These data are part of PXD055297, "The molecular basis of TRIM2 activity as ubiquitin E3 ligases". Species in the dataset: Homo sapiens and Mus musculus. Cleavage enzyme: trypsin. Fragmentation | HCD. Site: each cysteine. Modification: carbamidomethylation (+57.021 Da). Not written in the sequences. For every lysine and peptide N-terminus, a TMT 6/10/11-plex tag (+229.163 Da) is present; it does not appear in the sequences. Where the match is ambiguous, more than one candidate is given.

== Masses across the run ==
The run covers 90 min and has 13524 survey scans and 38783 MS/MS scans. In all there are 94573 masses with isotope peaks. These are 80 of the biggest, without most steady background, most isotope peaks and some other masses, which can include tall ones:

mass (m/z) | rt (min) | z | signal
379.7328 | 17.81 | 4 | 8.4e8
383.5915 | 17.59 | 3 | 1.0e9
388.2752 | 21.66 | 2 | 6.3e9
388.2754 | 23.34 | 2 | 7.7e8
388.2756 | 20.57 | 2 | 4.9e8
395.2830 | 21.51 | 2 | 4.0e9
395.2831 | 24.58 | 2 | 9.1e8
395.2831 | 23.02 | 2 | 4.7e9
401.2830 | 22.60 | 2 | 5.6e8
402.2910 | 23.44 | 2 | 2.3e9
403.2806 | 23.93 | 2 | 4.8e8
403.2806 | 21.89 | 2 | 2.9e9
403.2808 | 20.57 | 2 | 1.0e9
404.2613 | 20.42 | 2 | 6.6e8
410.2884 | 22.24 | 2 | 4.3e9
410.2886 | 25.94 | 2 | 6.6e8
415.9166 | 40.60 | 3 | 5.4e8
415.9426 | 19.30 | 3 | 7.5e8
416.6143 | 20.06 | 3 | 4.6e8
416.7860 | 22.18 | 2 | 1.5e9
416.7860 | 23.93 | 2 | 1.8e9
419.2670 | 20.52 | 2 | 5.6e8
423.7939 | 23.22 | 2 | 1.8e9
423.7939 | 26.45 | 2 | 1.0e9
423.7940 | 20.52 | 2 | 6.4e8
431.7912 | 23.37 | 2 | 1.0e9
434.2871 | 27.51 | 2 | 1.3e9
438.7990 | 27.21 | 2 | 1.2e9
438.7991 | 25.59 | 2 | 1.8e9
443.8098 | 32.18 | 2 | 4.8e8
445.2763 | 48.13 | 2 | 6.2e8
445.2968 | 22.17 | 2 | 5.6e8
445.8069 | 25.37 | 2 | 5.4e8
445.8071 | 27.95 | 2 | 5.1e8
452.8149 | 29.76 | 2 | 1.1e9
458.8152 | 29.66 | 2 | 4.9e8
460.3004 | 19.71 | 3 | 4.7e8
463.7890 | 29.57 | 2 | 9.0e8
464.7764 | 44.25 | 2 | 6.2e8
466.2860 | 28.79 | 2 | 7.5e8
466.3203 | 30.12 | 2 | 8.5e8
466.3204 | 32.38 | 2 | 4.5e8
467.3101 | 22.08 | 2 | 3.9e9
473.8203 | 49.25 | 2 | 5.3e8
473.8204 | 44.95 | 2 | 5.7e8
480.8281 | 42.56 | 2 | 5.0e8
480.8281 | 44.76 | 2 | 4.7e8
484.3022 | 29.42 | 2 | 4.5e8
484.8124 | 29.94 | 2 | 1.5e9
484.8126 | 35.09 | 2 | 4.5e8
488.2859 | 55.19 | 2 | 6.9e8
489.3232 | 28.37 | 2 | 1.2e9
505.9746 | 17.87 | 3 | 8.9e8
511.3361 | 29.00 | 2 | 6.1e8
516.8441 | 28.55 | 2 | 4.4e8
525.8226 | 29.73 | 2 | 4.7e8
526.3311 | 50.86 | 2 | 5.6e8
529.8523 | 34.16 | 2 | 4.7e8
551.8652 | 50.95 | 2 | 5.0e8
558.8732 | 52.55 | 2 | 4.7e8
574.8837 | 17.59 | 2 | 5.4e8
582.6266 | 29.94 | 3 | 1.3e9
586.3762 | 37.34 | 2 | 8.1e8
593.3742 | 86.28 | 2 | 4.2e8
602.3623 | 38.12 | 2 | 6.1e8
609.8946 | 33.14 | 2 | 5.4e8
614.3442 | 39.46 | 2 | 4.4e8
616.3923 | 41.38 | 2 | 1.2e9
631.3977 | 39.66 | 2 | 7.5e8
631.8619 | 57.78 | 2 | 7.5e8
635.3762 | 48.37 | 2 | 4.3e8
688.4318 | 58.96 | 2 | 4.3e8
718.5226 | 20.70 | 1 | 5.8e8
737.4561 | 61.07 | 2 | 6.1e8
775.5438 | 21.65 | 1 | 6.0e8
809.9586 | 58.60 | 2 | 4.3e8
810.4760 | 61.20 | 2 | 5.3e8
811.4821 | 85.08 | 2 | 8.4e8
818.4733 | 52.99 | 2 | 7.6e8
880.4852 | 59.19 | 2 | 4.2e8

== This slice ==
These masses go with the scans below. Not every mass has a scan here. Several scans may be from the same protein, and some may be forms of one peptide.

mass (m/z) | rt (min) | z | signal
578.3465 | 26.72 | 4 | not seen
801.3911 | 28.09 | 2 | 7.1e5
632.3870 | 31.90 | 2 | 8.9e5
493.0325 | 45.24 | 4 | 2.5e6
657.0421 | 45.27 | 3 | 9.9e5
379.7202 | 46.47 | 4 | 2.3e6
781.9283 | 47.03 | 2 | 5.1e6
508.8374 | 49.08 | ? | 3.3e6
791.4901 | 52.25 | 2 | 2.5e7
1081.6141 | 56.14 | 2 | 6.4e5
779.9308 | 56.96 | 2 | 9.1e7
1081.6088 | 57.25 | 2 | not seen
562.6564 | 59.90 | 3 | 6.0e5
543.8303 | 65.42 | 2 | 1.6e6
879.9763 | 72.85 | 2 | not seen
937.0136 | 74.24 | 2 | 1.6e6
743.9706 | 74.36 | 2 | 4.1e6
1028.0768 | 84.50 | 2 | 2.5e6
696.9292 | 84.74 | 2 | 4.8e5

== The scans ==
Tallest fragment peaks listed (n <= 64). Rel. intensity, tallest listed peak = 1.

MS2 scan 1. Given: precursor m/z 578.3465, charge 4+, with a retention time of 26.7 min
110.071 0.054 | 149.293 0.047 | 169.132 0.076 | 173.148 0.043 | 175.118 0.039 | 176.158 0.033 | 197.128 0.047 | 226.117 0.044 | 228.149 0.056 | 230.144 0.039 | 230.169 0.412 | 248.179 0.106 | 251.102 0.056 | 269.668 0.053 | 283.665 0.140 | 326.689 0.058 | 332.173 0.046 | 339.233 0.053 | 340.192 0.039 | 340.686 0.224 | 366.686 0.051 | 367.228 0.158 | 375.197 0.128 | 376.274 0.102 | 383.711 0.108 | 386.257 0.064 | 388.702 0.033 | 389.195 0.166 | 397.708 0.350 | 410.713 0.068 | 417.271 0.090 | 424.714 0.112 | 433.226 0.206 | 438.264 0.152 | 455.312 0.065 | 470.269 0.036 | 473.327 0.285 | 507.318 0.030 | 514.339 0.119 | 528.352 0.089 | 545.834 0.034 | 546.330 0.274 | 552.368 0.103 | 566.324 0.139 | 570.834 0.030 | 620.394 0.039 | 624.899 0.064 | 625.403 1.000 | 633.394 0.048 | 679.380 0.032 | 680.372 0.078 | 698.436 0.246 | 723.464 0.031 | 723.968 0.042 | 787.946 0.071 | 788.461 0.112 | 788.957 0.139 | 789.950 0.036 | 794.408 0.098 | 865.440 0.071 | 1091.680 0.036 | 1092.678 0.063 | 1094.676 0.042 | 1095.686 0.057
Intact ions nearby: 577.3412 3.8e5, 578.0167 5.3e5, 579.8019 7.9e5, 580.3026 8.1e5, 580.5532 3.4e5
Peak labels: 110.071 = H immonium, 169.132 = int. PV-CO, 197.128 = int. PV, 226.117 = int. PQ, 230.169 = whole tag, 283.665 = b3++, 332.173 = b4-NH3++, 339.233 = a1, 340.686 = b4++, 367.228 = b1, 376.274 = y1, 388.702 = b5-H2O++, 389.195 = b5-NH3++, 397.708 = b5++, 417.271 = y7+++, 424.714 = b6-NH3++, 433.226 = b6++, 438.264 = b2, 473.327 = y2, 528.352 = y5++, 552.368 = int. PPK, 566.324 = b3, 625.403 = y7++, 680.372 = b4, 698.436 = y4, 723.464 = y9++, 723.968 = y9++ iso1, 794.408 = b5, 865.440 = b6
Peptide call: HAQNNAPVPPKPQPK
Conf.: firm
From: Activity-dependent neuroprotector homeobox protein (Adnp, Q9Z103)

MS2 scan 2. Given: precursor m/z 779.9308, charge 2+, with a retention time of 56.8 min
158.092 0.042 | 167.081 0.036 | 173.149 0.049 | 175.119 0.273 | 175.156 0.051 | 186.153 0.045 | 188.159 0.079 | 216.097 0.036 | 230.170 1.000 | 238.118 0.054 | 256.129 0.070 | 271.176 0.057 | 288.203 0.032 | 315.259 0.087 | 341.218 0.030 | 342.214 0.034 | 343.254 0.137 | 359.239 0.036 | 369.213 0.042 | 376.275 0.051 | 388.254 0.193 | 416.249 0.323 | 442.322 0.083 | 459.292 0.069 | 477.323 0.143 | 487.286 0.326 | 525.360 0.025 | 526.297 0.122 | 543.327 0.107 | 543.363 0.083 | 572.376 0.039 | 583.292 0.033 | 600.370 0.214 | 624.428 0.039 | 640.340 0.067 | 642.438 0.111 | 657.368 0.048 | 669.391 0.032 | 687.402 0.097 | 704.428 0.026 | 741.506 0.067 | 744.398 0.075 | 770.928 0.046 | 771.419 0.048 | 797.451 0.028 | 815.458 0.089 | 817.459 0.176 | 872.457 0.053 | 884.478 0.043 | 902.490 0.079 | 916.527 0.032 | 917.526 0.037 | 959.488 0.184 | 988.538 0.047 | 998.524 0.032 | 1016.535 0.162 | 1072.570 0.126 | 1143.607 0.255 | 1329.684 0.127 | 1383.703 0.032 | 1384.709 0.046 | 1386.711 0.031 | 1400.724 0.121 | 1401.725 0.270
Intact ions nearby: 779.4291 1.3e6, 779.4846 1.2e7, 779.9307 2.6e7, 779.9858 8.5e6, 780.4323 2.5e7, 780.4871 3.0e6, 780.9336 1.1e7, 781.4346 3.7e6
Peak labels: 158.092 = y1-NH3, 175.119 = y1, 216.097 = int. SQ, 230.170 = whole tag, 238.118 = int. PSA-H2O, 256.129 = int. PSA, 271.176 = y2-NH3, 288.203 = y2, 342.214 = y3-NH3, 359.239 = y3, 369.213 = int. PSAL, 388.254 = a1, 416.249 = b1, 459.292 = a2, 487.286 = b2, 526.297 = y5-NH3, 543.327 = y5, 572.376 = a3, 600.370 = b3, 640.340 = y6-NH3, 657.368 = y6, 669.391 = b4-H2O, 687.402 = b4, 744.398 = y7, 770.928 = precursor-H2O++, 771.419 = precursor-NH3++, 797.451 = b5-H2O, 815.458 = b5, 872.457 = y8, 884.478 = b6-H2O, 902.490 = b6, 959.488 = y9, 988.538 = a7, 998.524 = b7-H2O, 1016.535 = b7, 1072.570 = y10, 1143.607 = y11
Peptide call: WALSQSNPSALR
Conf.: firm
From: Transitional endoplasmic reticulum ATPase (Vcp, Q01853)
Looks chimeric with: IVTVVPQDTK, charge 2, m/z 779.48; its peaks: 376.275 = y1, 442.322 = b2, 477.323 = y2, 642.438 = b4, 741.506 = b5, 817.459 = y5, 916.527 = y6

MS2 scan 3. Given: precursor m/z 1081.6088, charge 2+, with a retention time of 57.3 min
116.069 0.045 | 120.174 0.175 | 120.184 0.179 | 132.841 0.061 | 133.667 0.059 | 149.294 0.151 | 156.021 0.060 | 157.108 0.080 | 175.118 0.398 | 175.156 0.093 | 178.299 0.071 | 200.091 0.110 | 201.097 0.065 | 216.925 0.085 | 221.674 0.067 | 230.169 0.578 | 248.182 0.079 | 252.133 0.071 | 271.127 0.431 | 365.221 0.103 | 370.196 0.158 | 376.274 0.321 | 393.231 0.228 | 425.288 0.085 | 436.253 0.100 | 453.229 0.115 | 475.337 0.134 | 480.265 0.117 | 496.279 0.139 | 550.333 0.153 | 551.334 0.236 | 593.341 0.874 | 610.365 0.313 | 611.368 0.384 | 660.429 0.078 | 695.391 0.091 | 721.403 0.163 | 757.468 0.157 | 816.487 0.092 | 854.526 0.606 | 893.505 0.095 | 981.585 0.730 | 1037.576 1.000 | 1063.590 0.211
Peak labels: 230.169 = whole tag, 252.133 = int. PPG, 376.274 = y1, 393.231 = b1, 475.337 = y2, 480.265 = b2, 593.341 = b3, 660.429 = y4, 721.403 = b4, 757.468 = y5, 854.526 = y6, 893.505 = b6
Peptide call: YSLQTANTSLPPGQVK
Conf.: good
From: Activity-dependent neuroprotector homeobox protein (Adnp, Q9Z103)

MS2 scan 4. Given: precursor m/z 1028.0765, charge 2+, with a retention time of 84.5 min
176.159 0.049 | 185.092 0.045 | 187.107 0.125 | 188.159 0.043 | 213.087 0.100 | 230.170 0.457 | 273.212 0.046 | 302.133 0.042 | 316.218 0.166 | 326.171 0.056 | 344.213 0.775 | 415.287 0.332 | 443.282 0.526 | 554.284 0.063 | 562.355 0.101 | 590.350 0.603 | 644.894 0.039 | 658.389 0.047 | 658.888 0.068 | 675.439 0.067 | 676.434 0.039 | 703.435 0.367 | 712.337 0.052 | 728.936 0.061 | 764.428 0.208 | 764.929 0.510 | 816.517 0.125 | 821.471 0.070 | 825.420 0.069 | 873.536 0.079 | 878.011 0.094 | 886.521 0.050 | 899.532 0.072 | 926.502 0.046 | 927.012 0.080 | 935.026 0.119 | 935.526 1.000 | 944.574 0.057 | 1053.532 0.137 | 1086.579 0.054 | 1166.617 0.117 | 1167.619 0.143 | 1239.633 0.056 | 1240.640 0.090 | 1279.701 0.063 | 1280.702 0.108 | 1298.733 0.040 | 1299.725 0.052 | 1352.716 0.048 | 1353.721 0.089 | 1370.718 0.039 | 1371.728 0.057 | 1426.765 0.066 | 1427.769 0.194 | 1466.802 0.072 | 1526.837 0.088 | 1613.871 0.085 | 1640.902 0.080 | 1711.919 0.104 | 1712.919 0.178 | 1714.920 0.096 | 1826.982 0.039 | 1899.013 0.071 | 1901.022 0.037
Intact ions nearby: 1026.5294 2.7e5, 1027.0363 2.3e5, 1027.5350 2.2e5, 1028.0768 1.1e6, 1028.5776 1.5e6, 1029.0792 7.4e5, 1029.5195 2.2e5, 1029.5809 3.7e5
Peak labels: 185.092 = int. PD-CO, 187.107 = y2, 213.087 = int. PD, 230.170 = whole tag, 302.133 = y3, 316.218 = a1, 326.171 = int. PDI, 344.213 = b1, 415.287 = a2, 443.282 = b2, 554.284 = int. PDIID, 562.355 = a3, 590.350 = b3, 658.389 = b10++, 658.888 = b10++ iso1, 675.439 = a4, 703.435 = b4, 764.428 = b12++, 816.517 = b5, 873.536 = b6, 926.502 = b15-NH3++, 927.012 = b15-NH3++ iso1, 935.026 = b15++, 944.574 = b7, 1239.633 = y12, 1298.733 = b10-NH3, 1299.725 = b10-NH3 iso1, 1352.716 = y13
Peptide call: NVFIIGATNRPDIIDPA
Conf.: firm
From: Transitional endoplasmic reticulum ATPase (Vcp, Q01853)

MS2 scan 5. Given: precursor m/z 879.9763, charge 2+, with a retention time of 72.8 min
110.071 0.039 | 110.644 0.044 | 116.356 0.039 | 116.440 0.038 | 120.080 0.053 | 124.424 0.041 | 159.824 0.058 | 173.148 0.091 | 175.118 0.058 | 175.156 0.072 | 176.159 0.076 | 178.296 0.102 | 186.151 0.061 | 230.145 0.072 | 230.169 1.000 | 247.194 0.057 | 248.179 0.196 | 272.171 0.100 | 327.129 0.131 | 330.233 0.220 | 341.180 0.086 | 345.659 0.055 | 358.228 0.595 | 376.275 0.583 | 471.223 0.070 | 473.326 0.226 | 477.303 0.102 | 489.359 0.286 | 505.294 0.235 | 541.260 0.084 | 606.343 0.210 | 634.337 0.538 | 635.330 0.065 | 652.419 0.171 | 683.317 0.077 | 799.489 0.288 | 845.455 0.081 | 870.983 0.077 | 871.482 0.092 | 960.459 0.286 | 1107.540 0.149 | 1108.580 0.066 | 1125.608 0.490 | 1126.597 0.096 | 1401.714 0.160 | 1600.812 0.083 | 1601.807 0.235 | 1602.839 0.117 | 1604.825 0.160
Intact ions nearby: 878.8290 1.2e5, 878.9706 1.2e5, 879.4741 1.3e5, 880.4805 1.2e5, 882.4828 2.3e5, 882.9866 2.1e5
Peak labels: 120.080 = F immonium, 230.169 = whole tag, 327.129 = int. PND, 330.233 = a1, 358.228 = b1, 376.275 = y1, 477.303 = a2, 489.359 = y2, 505.294 = b2, 606.343 = a3, 634.337 = b3, 652.419 = y3, 799.489 = y4, 960.459 = b6, 1108.580 = y7-NH3, 1125.608 = y7, 1401.714 = y9
Peptide call: QFEPNDFYLK
Conf.: firm
From: Activity-dependent neuroprotector homeobox protein (Adnp, Q9Z103)

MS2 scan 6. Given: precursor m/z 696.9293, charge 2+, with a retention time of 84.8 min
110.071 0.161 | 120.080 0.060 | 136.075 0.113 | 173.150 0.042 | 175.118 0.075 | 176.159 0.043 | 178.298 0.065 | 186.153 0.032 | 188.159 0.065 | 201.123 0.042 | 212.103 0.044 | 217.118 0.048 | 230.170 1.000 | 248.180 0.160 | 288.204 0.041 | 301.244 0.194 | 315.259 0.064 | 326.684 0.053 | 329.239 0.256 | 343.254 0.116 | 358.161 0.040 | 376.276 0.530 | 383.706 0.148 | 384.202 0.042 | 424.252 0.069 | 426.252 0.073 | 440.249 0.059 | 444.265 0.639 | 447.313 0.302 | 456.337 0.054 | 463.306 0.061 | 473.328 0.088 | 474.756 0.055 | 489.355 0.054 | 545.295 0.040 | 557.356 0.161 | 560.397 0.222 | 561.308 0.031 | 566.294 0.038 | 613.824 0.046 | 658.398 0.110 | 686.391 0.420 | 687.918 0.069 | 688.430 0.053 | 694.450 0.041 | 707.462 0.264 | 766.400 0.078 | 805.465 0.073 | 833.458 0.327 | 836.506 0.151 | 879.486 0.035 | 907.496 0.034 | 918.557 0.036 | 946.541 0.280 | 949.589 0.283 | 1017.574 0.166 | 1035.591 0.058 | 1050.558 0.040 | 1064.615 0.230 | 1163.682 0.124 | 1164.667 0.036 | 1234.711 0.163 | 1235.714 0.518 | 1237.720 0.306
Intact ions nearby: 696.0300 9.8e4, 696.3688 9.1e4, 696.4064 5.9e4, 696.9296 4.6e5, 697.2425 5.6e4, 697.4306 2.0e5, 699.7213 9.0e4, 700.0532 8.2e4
Peak labels: 120.080 = F immonium, 230.170 = whole tag, 301.244 = a1, 329.239 = b1, 358.161 = int. DLE, 376.276 = y1, 426.252 = b2-H2O, 444.265 = b2, 447.313 = y2, 560.397 = y3, 658.398 = a4, 686.391 = b4, 687.918 = precursor-H2O++, 707.462 = y4, 805.465 = a5, 833.458 = b5, 836.506 = y5, 946.541 = b6, 949.589 = y6, 1017.574 = b7, 1064.615 = y7
Peptide call: VDLEFLAK
Conf.: firm
From: Transitional endoplasmic reticulum ATPase (Vcp, Q01853)

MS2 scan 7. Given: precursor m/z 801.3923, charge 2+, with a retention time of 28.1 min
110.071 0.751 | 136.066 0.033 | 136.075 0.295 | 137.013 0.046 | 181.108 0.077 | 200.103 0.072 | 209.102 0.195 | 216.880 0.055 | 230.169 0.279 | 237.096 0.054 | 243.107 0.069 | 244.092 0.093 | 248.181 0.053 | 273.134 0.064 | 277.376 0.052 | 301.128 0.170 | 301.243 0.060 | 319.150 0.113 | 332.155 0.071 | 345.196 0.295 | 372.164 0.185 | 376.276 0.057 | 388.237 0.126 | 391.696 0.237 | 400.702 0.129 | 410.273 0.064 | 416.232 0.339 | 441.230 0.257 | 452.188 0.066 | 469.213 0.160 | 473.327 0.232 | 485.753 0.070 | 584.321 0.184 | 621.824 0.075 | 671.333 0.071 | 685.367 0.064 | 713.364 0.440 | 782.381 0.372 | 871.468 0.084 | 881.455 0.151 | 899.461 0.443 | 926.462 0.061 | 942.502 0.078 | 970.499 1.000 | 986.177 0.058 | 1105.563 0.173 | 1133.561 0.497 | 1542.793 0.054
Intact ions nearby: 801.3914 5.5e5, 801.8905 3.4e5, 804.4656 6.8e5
Peak labels: 110.071 = H immonium, 136.075 = Y immonium, 181.108 = int. HA-CO, 200.103 = int. AQ, 209.102 = int. HA, 230.169 = whole tag, 243.107 = y2-H2O, 244.092 = y2-NH3, 273.134 = int. YH-CO, 301.128 = int. YH, 332.155 = y3, 345.196 = b1, 372.164 = int. AYH, 388.237 = a2, 416.232 = b2, 452.188 = y4-NH3, 469.213 = y4, 584.321 = b4, 671.333 = b11++, 685.367 = a5, 713.364 = b5, 782.381 = b6-H2O, 871.468 = a7, 881.455 = b7-H2O, 899.461 = b7, 942.502 = a8, 970.499 = b8, 1105.563 = a9, 1133.561 = b9
Peptide call: DAPAESVAYHAQN
Conf.: firm
From: Activity-dependent neuroprotector homeobox protein (Adnp, Q9Z103)

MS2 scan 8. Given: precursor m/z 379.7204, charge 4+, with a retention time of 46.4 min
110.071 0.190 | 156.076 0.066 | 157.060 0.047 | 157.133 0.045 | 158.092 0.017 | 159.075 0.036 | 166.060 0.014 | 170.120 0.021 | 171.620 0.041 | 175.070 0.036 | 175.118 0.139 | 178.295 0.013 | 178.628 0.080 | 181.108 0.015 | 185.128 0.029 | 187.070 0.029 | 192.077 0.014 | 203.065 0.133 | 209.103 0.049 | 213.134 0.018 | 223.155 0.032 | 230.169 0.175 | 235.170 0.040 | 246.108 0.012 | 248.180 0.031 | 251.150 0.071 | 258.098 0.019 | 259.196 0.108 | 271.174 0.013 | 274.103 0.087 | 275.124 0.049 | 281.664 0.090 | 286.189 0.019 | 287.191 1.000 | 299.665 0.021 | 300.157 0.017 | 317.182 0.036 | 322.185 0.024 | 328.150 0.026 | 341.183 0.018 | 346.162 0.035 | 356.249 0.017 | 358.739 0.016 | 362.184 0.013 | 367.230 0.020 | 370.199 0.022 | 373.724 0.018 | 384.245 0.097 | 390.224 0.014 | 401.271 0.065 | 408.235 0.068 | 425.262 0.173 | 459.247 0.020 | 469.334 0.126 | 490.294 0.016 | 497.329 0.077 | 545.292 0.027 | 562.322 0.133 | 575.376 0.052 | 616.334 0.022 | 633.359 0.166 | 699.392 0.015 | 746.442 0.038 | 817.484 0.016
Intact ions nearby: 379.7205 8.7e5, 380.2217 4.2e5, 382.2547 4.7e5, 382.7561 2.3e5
Peak labels: 110.071 = H immonium, 157.133 = int. AL-CO, 158.092 = y1-NH3, 159.075 = int. DA-CO, 175.070 = int. SD-CO, 175.118 = y1, 181.108 = int. AH-CO, 185.128 = int. AL, 187.070 = int. DA, 203.065 = int. SD, 209.103 = int. AH, 213.134 = y3++, 223.155 = int. HL-CO, 230.169 = whole tag, 251.150 = int. HL, 259.196 = a1, 271.174 = y2-NH3, 274.103 = int. SDA, 275.124 = int. HH, 281.664 = y4++, 287.191 = b1, 300.157 = int. DAL, 317.182 = y5++, 322.185 = int. LAH, 346.162 = int. AHH, 356.249 = a2, 373.724 = y6++, 384.245 = b2, 408.235 = y3-NH3, 425.262 = y3, 459.247 = int. LAHH, 469.334 = a3, 497.329 = b3, 545.292 = y4-NH3, 562.322 = y4, 616.334 = y5-NH3, 633.359 = y5, 699.392 = b5, 746.442 = y6, 817.484 = y7
Peptide call: GPISDALAHHLR
Conf.: firm
From: Activity-dependent neuroprotector homeobox protein (Adnp, Q9Z103)

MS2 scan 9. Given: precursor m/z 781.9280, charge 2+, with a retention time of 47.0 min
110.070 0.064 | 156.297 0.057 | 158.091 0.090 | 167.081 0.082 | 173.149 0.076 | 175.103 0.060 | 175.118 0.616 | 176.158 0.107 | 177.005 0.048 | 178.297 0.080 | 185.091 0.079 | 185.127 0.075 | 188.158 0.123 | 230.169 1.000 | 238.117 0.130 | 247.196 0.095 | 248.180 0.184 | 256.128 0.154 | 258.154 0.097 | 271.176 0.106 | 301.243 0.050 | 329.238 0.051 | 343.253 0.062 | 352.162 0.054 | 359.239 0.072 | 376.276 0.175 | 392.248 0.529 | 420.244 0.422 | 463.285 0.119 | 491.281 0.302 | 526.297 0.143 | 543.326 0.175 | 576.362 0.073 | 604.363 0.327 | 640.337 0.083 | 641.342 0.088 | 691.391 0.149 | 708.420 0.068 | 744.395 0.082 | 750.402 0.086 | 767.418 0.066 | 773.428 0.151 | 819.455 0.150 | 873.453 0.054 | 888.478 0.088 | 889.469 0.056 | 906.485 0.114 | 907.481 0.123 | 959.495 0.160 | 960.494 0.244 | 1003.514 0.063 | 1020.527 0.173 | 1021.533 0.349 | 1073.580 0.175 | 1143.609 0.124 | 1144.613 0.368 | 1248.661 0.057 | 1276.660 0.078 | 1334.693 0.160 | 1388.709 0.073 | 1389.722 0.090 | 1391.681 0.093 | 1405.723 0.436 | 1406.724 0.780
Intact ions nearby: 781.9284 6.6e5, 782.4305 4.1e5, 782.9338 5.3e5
Relative to scan 2, the neutral mass is about 3.99 Da heavier. The peaks in common include that scan's y1, y3, y5, y7, y9 and y11. Shifted by that mass: that scan's b1 to 420.244, b2 to 491.281, b3 to 604.363, b4 to 691.391, b5 to 819.455.
Peak labels: 158.091 = y1-NH3, 167.081 = int. PS-H2O, 175.118 = y1, 185.091 = int. PS, 185.127 = int. AL, 230.169 = whole tag, 238.117 = int. PSA-H2O, 256.128 = int. PSA, 271.176 = y2-NH3, 359.239 = y3, 392.248 = a1, 420.244 = b1, 463.285 = a2, 491.281 = b2, 526.297 = y5-NH3, 543.326 = y5, 576.362 = a3, 604.363 = b3, 640.337 = y6-NH3, 691.391 = b4, 744.395 = y7, 819.455 = b5, 888.478 = b6-H2O, 889.469 = b6-NH3, 906.485 = b6, 907.481 = b6 iso1, 959.495 = y9, 1003.514 = b7-NH3, 1020.527 = b7, 1143.609 = y11
Peptide call: W[Trp->Kynurenin]ALSQSNPSALR
Conf.: good
From: Transitional endoplasmic reticulum ATPase (Vcp, Q01853)

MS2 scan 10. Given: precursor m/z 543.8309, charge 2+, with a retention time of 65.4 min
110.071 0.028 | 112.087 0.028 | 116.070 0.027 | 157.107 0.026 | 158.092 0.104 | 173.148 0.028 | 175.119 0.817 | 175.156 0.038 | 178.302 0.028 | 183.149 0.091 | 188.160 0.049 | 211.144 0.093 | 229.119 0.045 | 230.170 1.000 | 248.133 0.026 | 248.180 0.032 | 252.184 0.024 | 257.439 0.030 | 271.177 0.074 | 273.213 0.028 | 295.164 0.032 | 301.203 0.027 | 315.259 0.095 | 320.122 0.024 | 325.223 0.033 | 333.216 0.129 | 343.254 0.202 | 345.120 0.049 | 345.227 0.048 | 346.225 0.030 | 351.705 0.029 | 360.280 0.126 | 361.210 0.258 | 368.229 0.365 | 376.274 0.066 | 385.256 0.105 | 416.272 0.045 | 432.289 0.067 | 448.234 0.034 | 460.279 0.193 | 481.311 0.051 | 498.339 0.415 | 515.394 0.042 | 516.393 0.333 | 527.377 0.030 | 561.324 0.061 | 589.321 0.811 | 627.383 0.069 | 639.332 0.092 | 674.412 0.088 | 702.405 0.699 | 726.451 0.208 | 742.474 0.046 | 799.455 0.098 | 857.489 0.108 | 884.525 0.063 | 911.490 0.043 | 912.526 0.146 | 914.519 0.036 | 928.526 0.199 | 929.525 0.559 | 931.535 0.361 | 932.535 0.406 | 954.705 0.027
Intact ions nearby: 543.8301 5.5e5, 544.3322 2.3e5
Peak labels: 112.087 = R-NH3 immonium, 157.107 = y1-H2O, 158.092 = y1-NH3, 175.119 = y1, 183.149 = int. LP-CO, 211.144 = int. LP, 229.119 = int. VE, 230.170 = whole tag, 271.177 = y2-NH3, 333.216 = a1, 361.210 = b1, 368.229 = y3-NH3, 385.256 = y3, 460.279 = b2, 481.311 = y4-NH3, 498.339 = y4, 561.324 = a3, 589.321 = b3, 627.383 = y5, 674.412 = a4, 702.405 = b4, 726.451 = y6, 799.455 = b5
Peptide call: MVELPLR
Conf.: firm
From: Transitional endoplasmic reticulum ATPase (Vcp, Q01853)

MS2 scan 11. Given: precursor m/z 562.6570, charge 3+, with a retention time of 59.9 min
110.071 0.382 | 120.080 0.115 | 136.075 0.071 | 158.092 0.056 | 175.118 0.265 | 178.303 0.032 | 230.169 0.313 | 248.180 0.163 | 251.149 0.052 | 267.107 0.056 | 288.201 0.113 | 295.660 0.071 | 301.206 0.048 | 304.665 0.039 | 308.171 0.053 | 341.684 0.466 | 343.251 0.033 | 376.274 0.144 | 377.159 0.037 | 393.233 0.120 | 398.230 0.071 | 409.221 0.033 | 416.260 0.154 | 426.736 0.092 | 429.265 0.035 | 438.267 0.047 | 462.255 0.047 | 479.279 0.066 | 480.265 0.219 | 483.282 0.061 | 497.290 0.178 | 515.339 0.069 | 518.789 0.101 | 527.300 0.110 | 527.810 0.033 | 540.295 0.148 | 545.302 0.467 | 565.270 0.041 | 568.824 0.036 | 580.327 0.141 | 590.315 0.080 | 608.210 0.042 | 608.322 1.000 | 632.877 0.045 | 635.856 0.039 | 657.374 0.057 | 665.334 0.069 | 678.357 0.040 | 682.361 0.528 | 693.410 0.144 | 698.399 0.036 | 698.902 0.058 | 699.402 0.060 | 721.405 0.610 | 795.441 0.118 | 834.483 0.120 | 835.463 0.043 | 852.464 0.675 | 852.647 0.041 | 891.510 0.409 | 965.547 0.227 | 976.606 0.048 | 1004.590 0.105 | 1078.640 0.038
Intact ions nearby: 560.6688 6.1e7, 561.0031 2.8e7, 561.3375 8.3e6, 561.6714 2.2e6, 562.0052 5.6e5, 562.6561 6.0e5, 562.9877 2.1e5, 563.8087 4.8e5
Peak labels: 110.071 = H immonium, 136.075 = Y immonium, 158.092 = y1-NH3, 175.118 = y1, 230.169 = whole tag, 251.149 = int. LH, 267.107 = int. HE, 288.201 = y2, 308.171 = int. GLH, 341.684 = y5++, 393.233 = b1, 398.230 = y6++, 416.260 = y3, 426.736 = y7++, 462.255 = b2-H2O, 480.265 = b2, 483.282 = y8++, 545.302 = y4, 580.327 = a3, 590.315 = b3-H2O, 608.322 = b3, 635.856 = b9++, 665.334 = y5-NH3, 682.361 = y5, 693.410 = a4, 721.405 = b4, 795.441 = y6, 834.483 = b5, 852.464 = y7, 891.510 = b6, 965.547 = y8, 1004.590 = b7, 1078.640 = y9
Peptide call: YSQLLGLHEQLR
Conf.: firm
From: Sorting nexin-17 (Snx17, Q8BVL3)

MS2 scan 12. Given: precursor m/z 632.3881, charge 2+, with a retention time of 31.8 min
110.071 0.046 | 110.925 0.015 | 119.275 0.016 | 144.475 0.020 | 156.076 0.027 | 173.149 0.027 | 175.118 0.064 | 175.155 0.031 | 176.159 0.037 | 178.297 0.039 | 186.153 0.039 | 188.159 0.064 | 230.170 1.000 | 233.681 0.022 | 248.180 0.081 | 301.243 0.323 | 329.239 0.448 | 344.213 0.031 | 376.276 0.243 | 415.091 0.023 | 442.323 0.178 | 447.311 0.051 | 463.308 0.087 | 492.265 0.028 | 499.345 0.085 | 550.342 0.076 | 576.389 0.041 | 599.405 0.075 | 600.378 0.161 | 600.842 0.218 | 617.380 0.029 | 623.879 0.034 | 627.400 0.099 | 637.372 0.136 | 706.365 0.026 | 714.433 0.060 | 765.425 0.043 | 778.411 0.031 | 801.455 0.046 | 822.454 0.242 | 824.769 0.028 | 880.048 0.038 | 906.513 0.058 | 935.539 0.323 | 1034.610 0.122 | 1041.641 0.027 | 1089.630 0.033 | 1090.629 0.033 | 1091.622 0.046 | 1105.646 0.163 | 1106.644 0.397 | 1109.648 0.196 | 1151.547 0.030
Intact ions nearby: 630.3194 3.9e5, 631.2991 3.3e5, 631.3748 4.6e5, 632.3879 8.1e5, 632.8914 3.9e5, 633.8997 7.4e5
Peak labels: 230.170 = whole tag, 301.243 = a1, 329.239 = b1, 376.276 = y1, 442.323 = b2, 463.308 = y2, 499.345 = b3, 550.342 = y3, 599.405 = a4, 623.879 = precursor-NH3++, 627.400 = b4, 637.372 = y4, 714.433 = b5, 765.425 = y5, 801.455 = b6, 822.454 = y6, 935.539 = y7
Peptide call: VLGQSSSK
Conf.: firm
From: Activity-dependent neuroprotector homeobox protein (Adnp, Q9Z103)

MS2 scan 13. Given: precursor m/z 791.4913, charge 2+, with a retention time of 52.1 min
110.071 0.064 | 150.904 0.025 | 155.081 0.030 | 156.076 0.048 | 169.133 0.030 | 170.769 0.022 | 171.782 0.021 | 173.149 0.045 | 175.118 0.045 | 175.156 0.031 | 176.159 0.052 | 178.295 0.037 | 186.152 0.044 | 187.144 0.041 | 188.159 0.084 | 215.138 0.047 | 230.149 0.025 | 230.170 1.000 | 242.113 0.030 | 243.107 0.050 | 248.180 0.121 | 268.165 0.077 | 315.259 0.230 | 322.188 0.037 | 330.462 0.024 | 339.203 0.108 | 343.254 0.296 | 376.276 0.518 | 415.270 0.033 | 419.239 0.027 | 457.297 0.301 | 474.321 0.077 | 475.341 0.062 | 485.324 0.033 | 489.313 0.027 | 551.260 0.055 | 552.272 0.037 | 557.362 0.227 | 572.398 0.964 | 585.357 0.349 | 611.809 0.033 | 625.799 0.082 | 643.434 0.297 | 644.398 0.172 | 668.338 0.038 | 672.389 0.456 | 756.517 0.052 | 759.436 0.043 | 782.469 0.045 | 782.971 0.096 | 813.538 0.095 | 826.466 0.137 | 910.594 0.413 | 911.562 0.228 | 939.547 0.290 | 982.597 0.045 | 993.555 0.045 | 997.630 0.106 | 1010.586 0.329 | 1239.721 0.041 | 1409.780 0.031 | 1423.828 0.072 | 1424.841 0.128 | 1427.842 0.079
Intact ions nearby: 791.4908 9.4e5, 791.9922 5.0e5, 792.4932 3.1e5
Peak labels: 155.081 = int. PG, 230.170 = whole tag, 242.113 = int. SPG, 243.107 = int. NQ, 268.165 = int. PGL, 315.259 = a1, 339.203 = int. PGLA, 343.254 = b1, 376.276 = y1, 457.297 = b2, 475.341 = y2, 557.362 = a3, 572.398 = y3, 585.357 = b3, 643.434 = y4, 672.389 = b4, 756.517 = y5, 782.971 = precursor-NH3++, 813.538 = y6, 826.466 = b6, 910.594 = y7, 939.547 = b7, 993.555 = b8-NH3, 997.630 = y8, 1010.586 = b8, 1239.721 = y10
Peptide call: LNQSPGLAPVK
Conf.: firm
From: Activity-dependent neuroprotector homeobox protein (Adnp, Q9Z103)

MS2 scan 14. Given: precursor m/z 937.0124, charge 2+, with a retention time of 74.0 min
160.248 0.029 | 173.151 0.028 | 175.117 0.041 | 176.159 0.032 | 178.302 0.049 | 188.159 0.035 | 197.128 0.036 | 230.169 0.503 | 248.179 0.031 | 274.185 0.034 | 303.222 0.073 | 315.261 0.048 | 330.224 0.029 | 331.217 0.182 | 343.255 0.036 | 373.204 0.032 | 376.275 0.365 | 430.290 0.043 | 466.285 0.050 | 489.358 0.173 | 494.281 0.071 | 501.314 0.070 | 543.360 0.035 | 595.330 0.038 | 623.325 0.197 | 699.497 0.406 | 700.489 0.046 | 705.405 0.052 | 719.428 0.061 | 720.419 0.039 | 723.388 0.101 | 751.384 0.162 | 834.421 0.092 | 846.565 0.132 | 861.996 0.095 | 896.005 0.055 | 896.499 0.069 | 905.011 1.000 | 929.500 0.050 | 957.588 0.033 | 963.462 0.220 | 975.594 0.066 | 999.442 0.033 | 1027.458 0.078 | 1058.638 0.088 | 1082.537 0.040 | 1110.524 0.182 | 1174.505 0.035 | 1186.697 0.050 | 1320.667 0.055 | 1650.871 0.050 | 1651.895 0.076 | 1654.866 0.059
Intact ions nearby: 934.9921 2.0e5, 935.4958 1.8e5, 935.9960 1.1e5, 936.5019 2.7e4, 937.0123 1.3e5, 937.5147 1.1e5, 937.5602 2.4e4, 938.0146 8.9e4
Peak labels: 230.169 = whole tag, 303.222 = a1, 331.217 = b1, 376.275 = y1, 466.285 = a2, 489.358 = y2, 494.281 = b2, 595.330 = a3, 623.325 = b3, 699.497 = y4, 723.388 = a4, 751.384 = b4, 834.421 = b5-CH4SO, 846.565 = y5, 905.011 = precursor-CH4SO++, 957.588 = y6-H2O, 963.462 = b6-CH4SO, 1027.458 = b6, 1058.638 = y7-CH4SO, 1110.524 = b7-CH4SO, 1186.697 = y8-CH4SO, 1320.667 = b9-CH4SO
Peptide call: TYEQM[Oxidation]EFPLLK
Conf.: firm
From: Activity-dependent neuroprotector homeobox protein (Adnp, Q9Z103)

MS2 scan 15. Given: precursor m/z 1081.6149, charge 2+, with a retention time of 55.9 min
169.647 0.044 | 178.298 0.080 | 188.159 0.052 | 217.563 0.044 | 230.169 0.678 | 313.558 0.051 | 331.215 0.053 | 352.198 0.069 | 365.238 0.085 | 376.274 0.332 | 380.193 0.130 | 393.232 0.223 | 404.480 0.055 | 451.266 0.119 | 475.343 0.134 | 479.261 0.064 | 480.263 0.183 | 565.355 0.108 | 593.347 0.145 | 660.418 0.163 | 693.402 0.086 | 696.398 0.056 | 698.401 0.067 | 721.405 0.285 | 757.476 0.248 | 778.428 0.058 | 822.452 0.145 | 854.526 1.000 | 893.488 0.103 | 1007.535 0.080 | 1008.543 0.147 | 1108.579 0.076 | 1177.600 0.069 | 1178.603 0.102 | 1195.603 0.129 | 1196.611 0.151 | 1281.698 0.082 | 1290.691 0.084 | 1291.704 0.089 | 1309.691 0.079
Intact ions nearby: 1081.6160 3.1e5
Same precursor as scan 3. The peaks in common include that scan's b3, b4, b6, y1, y2, y4, y5 and y6.
Peak labels: 230.169 = whole tag, 365.238 = a1, 376.274 = y1, 380.193 = int. PPGQ, 393.232 = b1, 475.343 = y2, 479.261 = int. PPGQV, 480.263 = b2, 565.355 = a3, 593.347 = b3, 660.418 = y4, 721.405 = b4, 757.476 = y5, 822.452 = b5, 854.526 = y6, 893.488 = b6, 1007.535 = b7, 1108.579 = b8, 1177.600 = b9-H2O, 1195.603 = b9, 1196.611 = b9 iso1, 1290.691 = b10-H2O, 1291.704 = b10-H2O iso1
Peptide call: YSLQTANTSLPPGQVK
Conf.: firm
From: Activity-dependent neuroprotector homeobox protein (Adnp, Q9Z103)

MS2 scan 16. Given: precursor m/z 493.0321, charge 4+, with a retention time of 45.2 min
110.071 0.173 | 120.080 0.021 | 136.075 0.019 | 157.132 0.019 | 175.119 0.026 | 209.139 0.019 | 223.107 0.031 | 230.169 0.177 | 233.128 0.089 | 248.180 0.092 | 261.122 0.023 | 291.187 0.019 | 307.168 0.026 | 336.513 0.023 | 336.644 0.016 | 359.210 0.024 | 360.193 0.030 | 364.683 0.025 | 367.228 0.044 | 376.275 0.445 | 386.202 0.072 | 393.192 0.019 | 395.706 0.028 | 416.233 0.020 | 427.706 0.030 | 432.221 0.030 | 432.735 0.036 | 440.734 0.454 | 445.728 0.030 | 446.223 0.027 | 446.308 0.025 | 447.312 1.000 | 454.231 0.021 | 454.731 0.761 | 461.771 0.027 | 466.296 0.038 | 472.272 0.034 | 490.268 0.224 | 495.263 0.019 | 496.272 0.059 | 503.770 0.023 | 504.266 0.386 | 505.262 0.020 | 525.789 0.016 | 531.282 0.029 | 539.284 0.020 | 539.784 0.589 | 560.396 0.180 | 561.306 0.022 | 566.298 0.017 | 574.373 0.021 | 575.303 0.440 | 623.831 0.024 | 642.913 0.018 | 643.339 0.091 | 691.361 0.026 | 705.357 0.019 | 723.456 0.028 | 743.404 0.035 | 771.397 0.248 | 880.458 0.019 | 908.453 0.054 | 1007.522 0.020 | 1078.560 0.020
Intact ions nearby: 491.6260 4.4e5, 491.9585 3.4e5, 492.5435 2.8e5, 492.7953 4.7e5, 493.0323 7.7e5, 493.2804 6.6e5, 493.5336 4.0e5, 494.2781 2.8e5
Peak labels: 110.071 = H immonium, 120.080 = F immonium, 136.075 = Y immonium, 230.169 = whole tag, 233.128 = int. PY-CO, 261.122 = int. PY, 336.513 = b6+++, 359.210 = b1, 360.193 = b7+++, 376.275 = y1, 386.202 = b4++, 445.728 = b5-H2O++, 447.312 = y2, 454.731 = b5++, 495.263 = b6-H2O++, 496.272 = b2, 504.266 = b6++, 539.784 = b7++, 560.396 = y3, 566.298 = b8-H2O++, 575.303 = b8++, 623.831 = b9++, 643.339 = b3, 705.357 = b10++, 723.456 = y4, 743.404 = a4, 771.397 = b4, 880.458 = a5, 908.453 = b5, 1007.522 = b6, 1078.560 = b7
Peptide call: EHFQHVAAPYIAK
Conf.: firm
From: Activity-dependent neuroprotector homeobox protein (Adnp, Q9Z103)

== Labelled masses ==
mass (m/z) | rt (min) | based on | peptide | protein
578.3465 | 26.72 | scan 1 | HAQNNAPVPPKPQPK | Adnp
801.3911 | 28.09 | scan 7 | DAPAESVAYHAQN | Adnp
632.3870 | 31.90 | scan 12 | VLGQSSSK | Adnp
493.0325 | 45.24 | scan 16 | EHFQHVAAPYIAK | Adnp
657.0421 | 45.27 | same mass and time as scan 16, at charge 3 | EHFQHVAAPYIAK | Adnp
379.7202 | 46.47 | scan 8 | GPISDALAHHLR | Adnp
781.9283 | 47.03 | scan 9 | W[Trp->Kynurenin]ALSQSNPSALR | Vcp
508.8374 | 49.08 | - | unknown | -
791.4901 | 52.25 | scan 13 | LNQSPGLAPVK | Adnp
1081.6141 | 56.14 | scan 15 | YSLQTANTSLPPGQVK | Adnp
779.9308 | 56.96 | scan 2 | WALSQSNPSALR | Vcp
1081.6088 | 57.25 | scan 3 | YSLQTANTSLPPGQVK | Adnp
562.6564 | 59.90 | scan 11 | YSQLLGLHEQLR | Snx17
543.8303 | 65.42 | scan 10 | MVELPLR | Vcp
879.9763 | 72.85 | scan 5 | QFEPNDFYLK | Adnp
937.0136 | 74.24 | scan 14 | TYEQM[Oxidation]EFPLLK | Adnp
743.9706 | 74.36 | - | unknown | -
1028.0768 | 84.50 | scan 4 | NVFIIGATNRPDIIDPA | Vcp
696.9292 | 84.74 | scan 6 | VDLEFLAK | Vcp

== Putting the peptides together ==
- Scans 1, 3, 5, 7, 8, 12, 13, 14, 15 and 16: 9 peptides of Activity-dependent neuroprotector homeobox protein (Adnp, Q9Z103). These scans cover residues 40-49, 187-199, 392-407, 419-426, 572-595, 632-643, 705-715 and 717-727 of its 1108 residues.
- Scans 2, 4, 6, 9 and 10: 4 peptides of Transitional endoplasmic reticulum ATPase (Vcp, Q01853). These scans cover residues 219-225, 454-465, 616-632 and 670-677 of its 806 residues.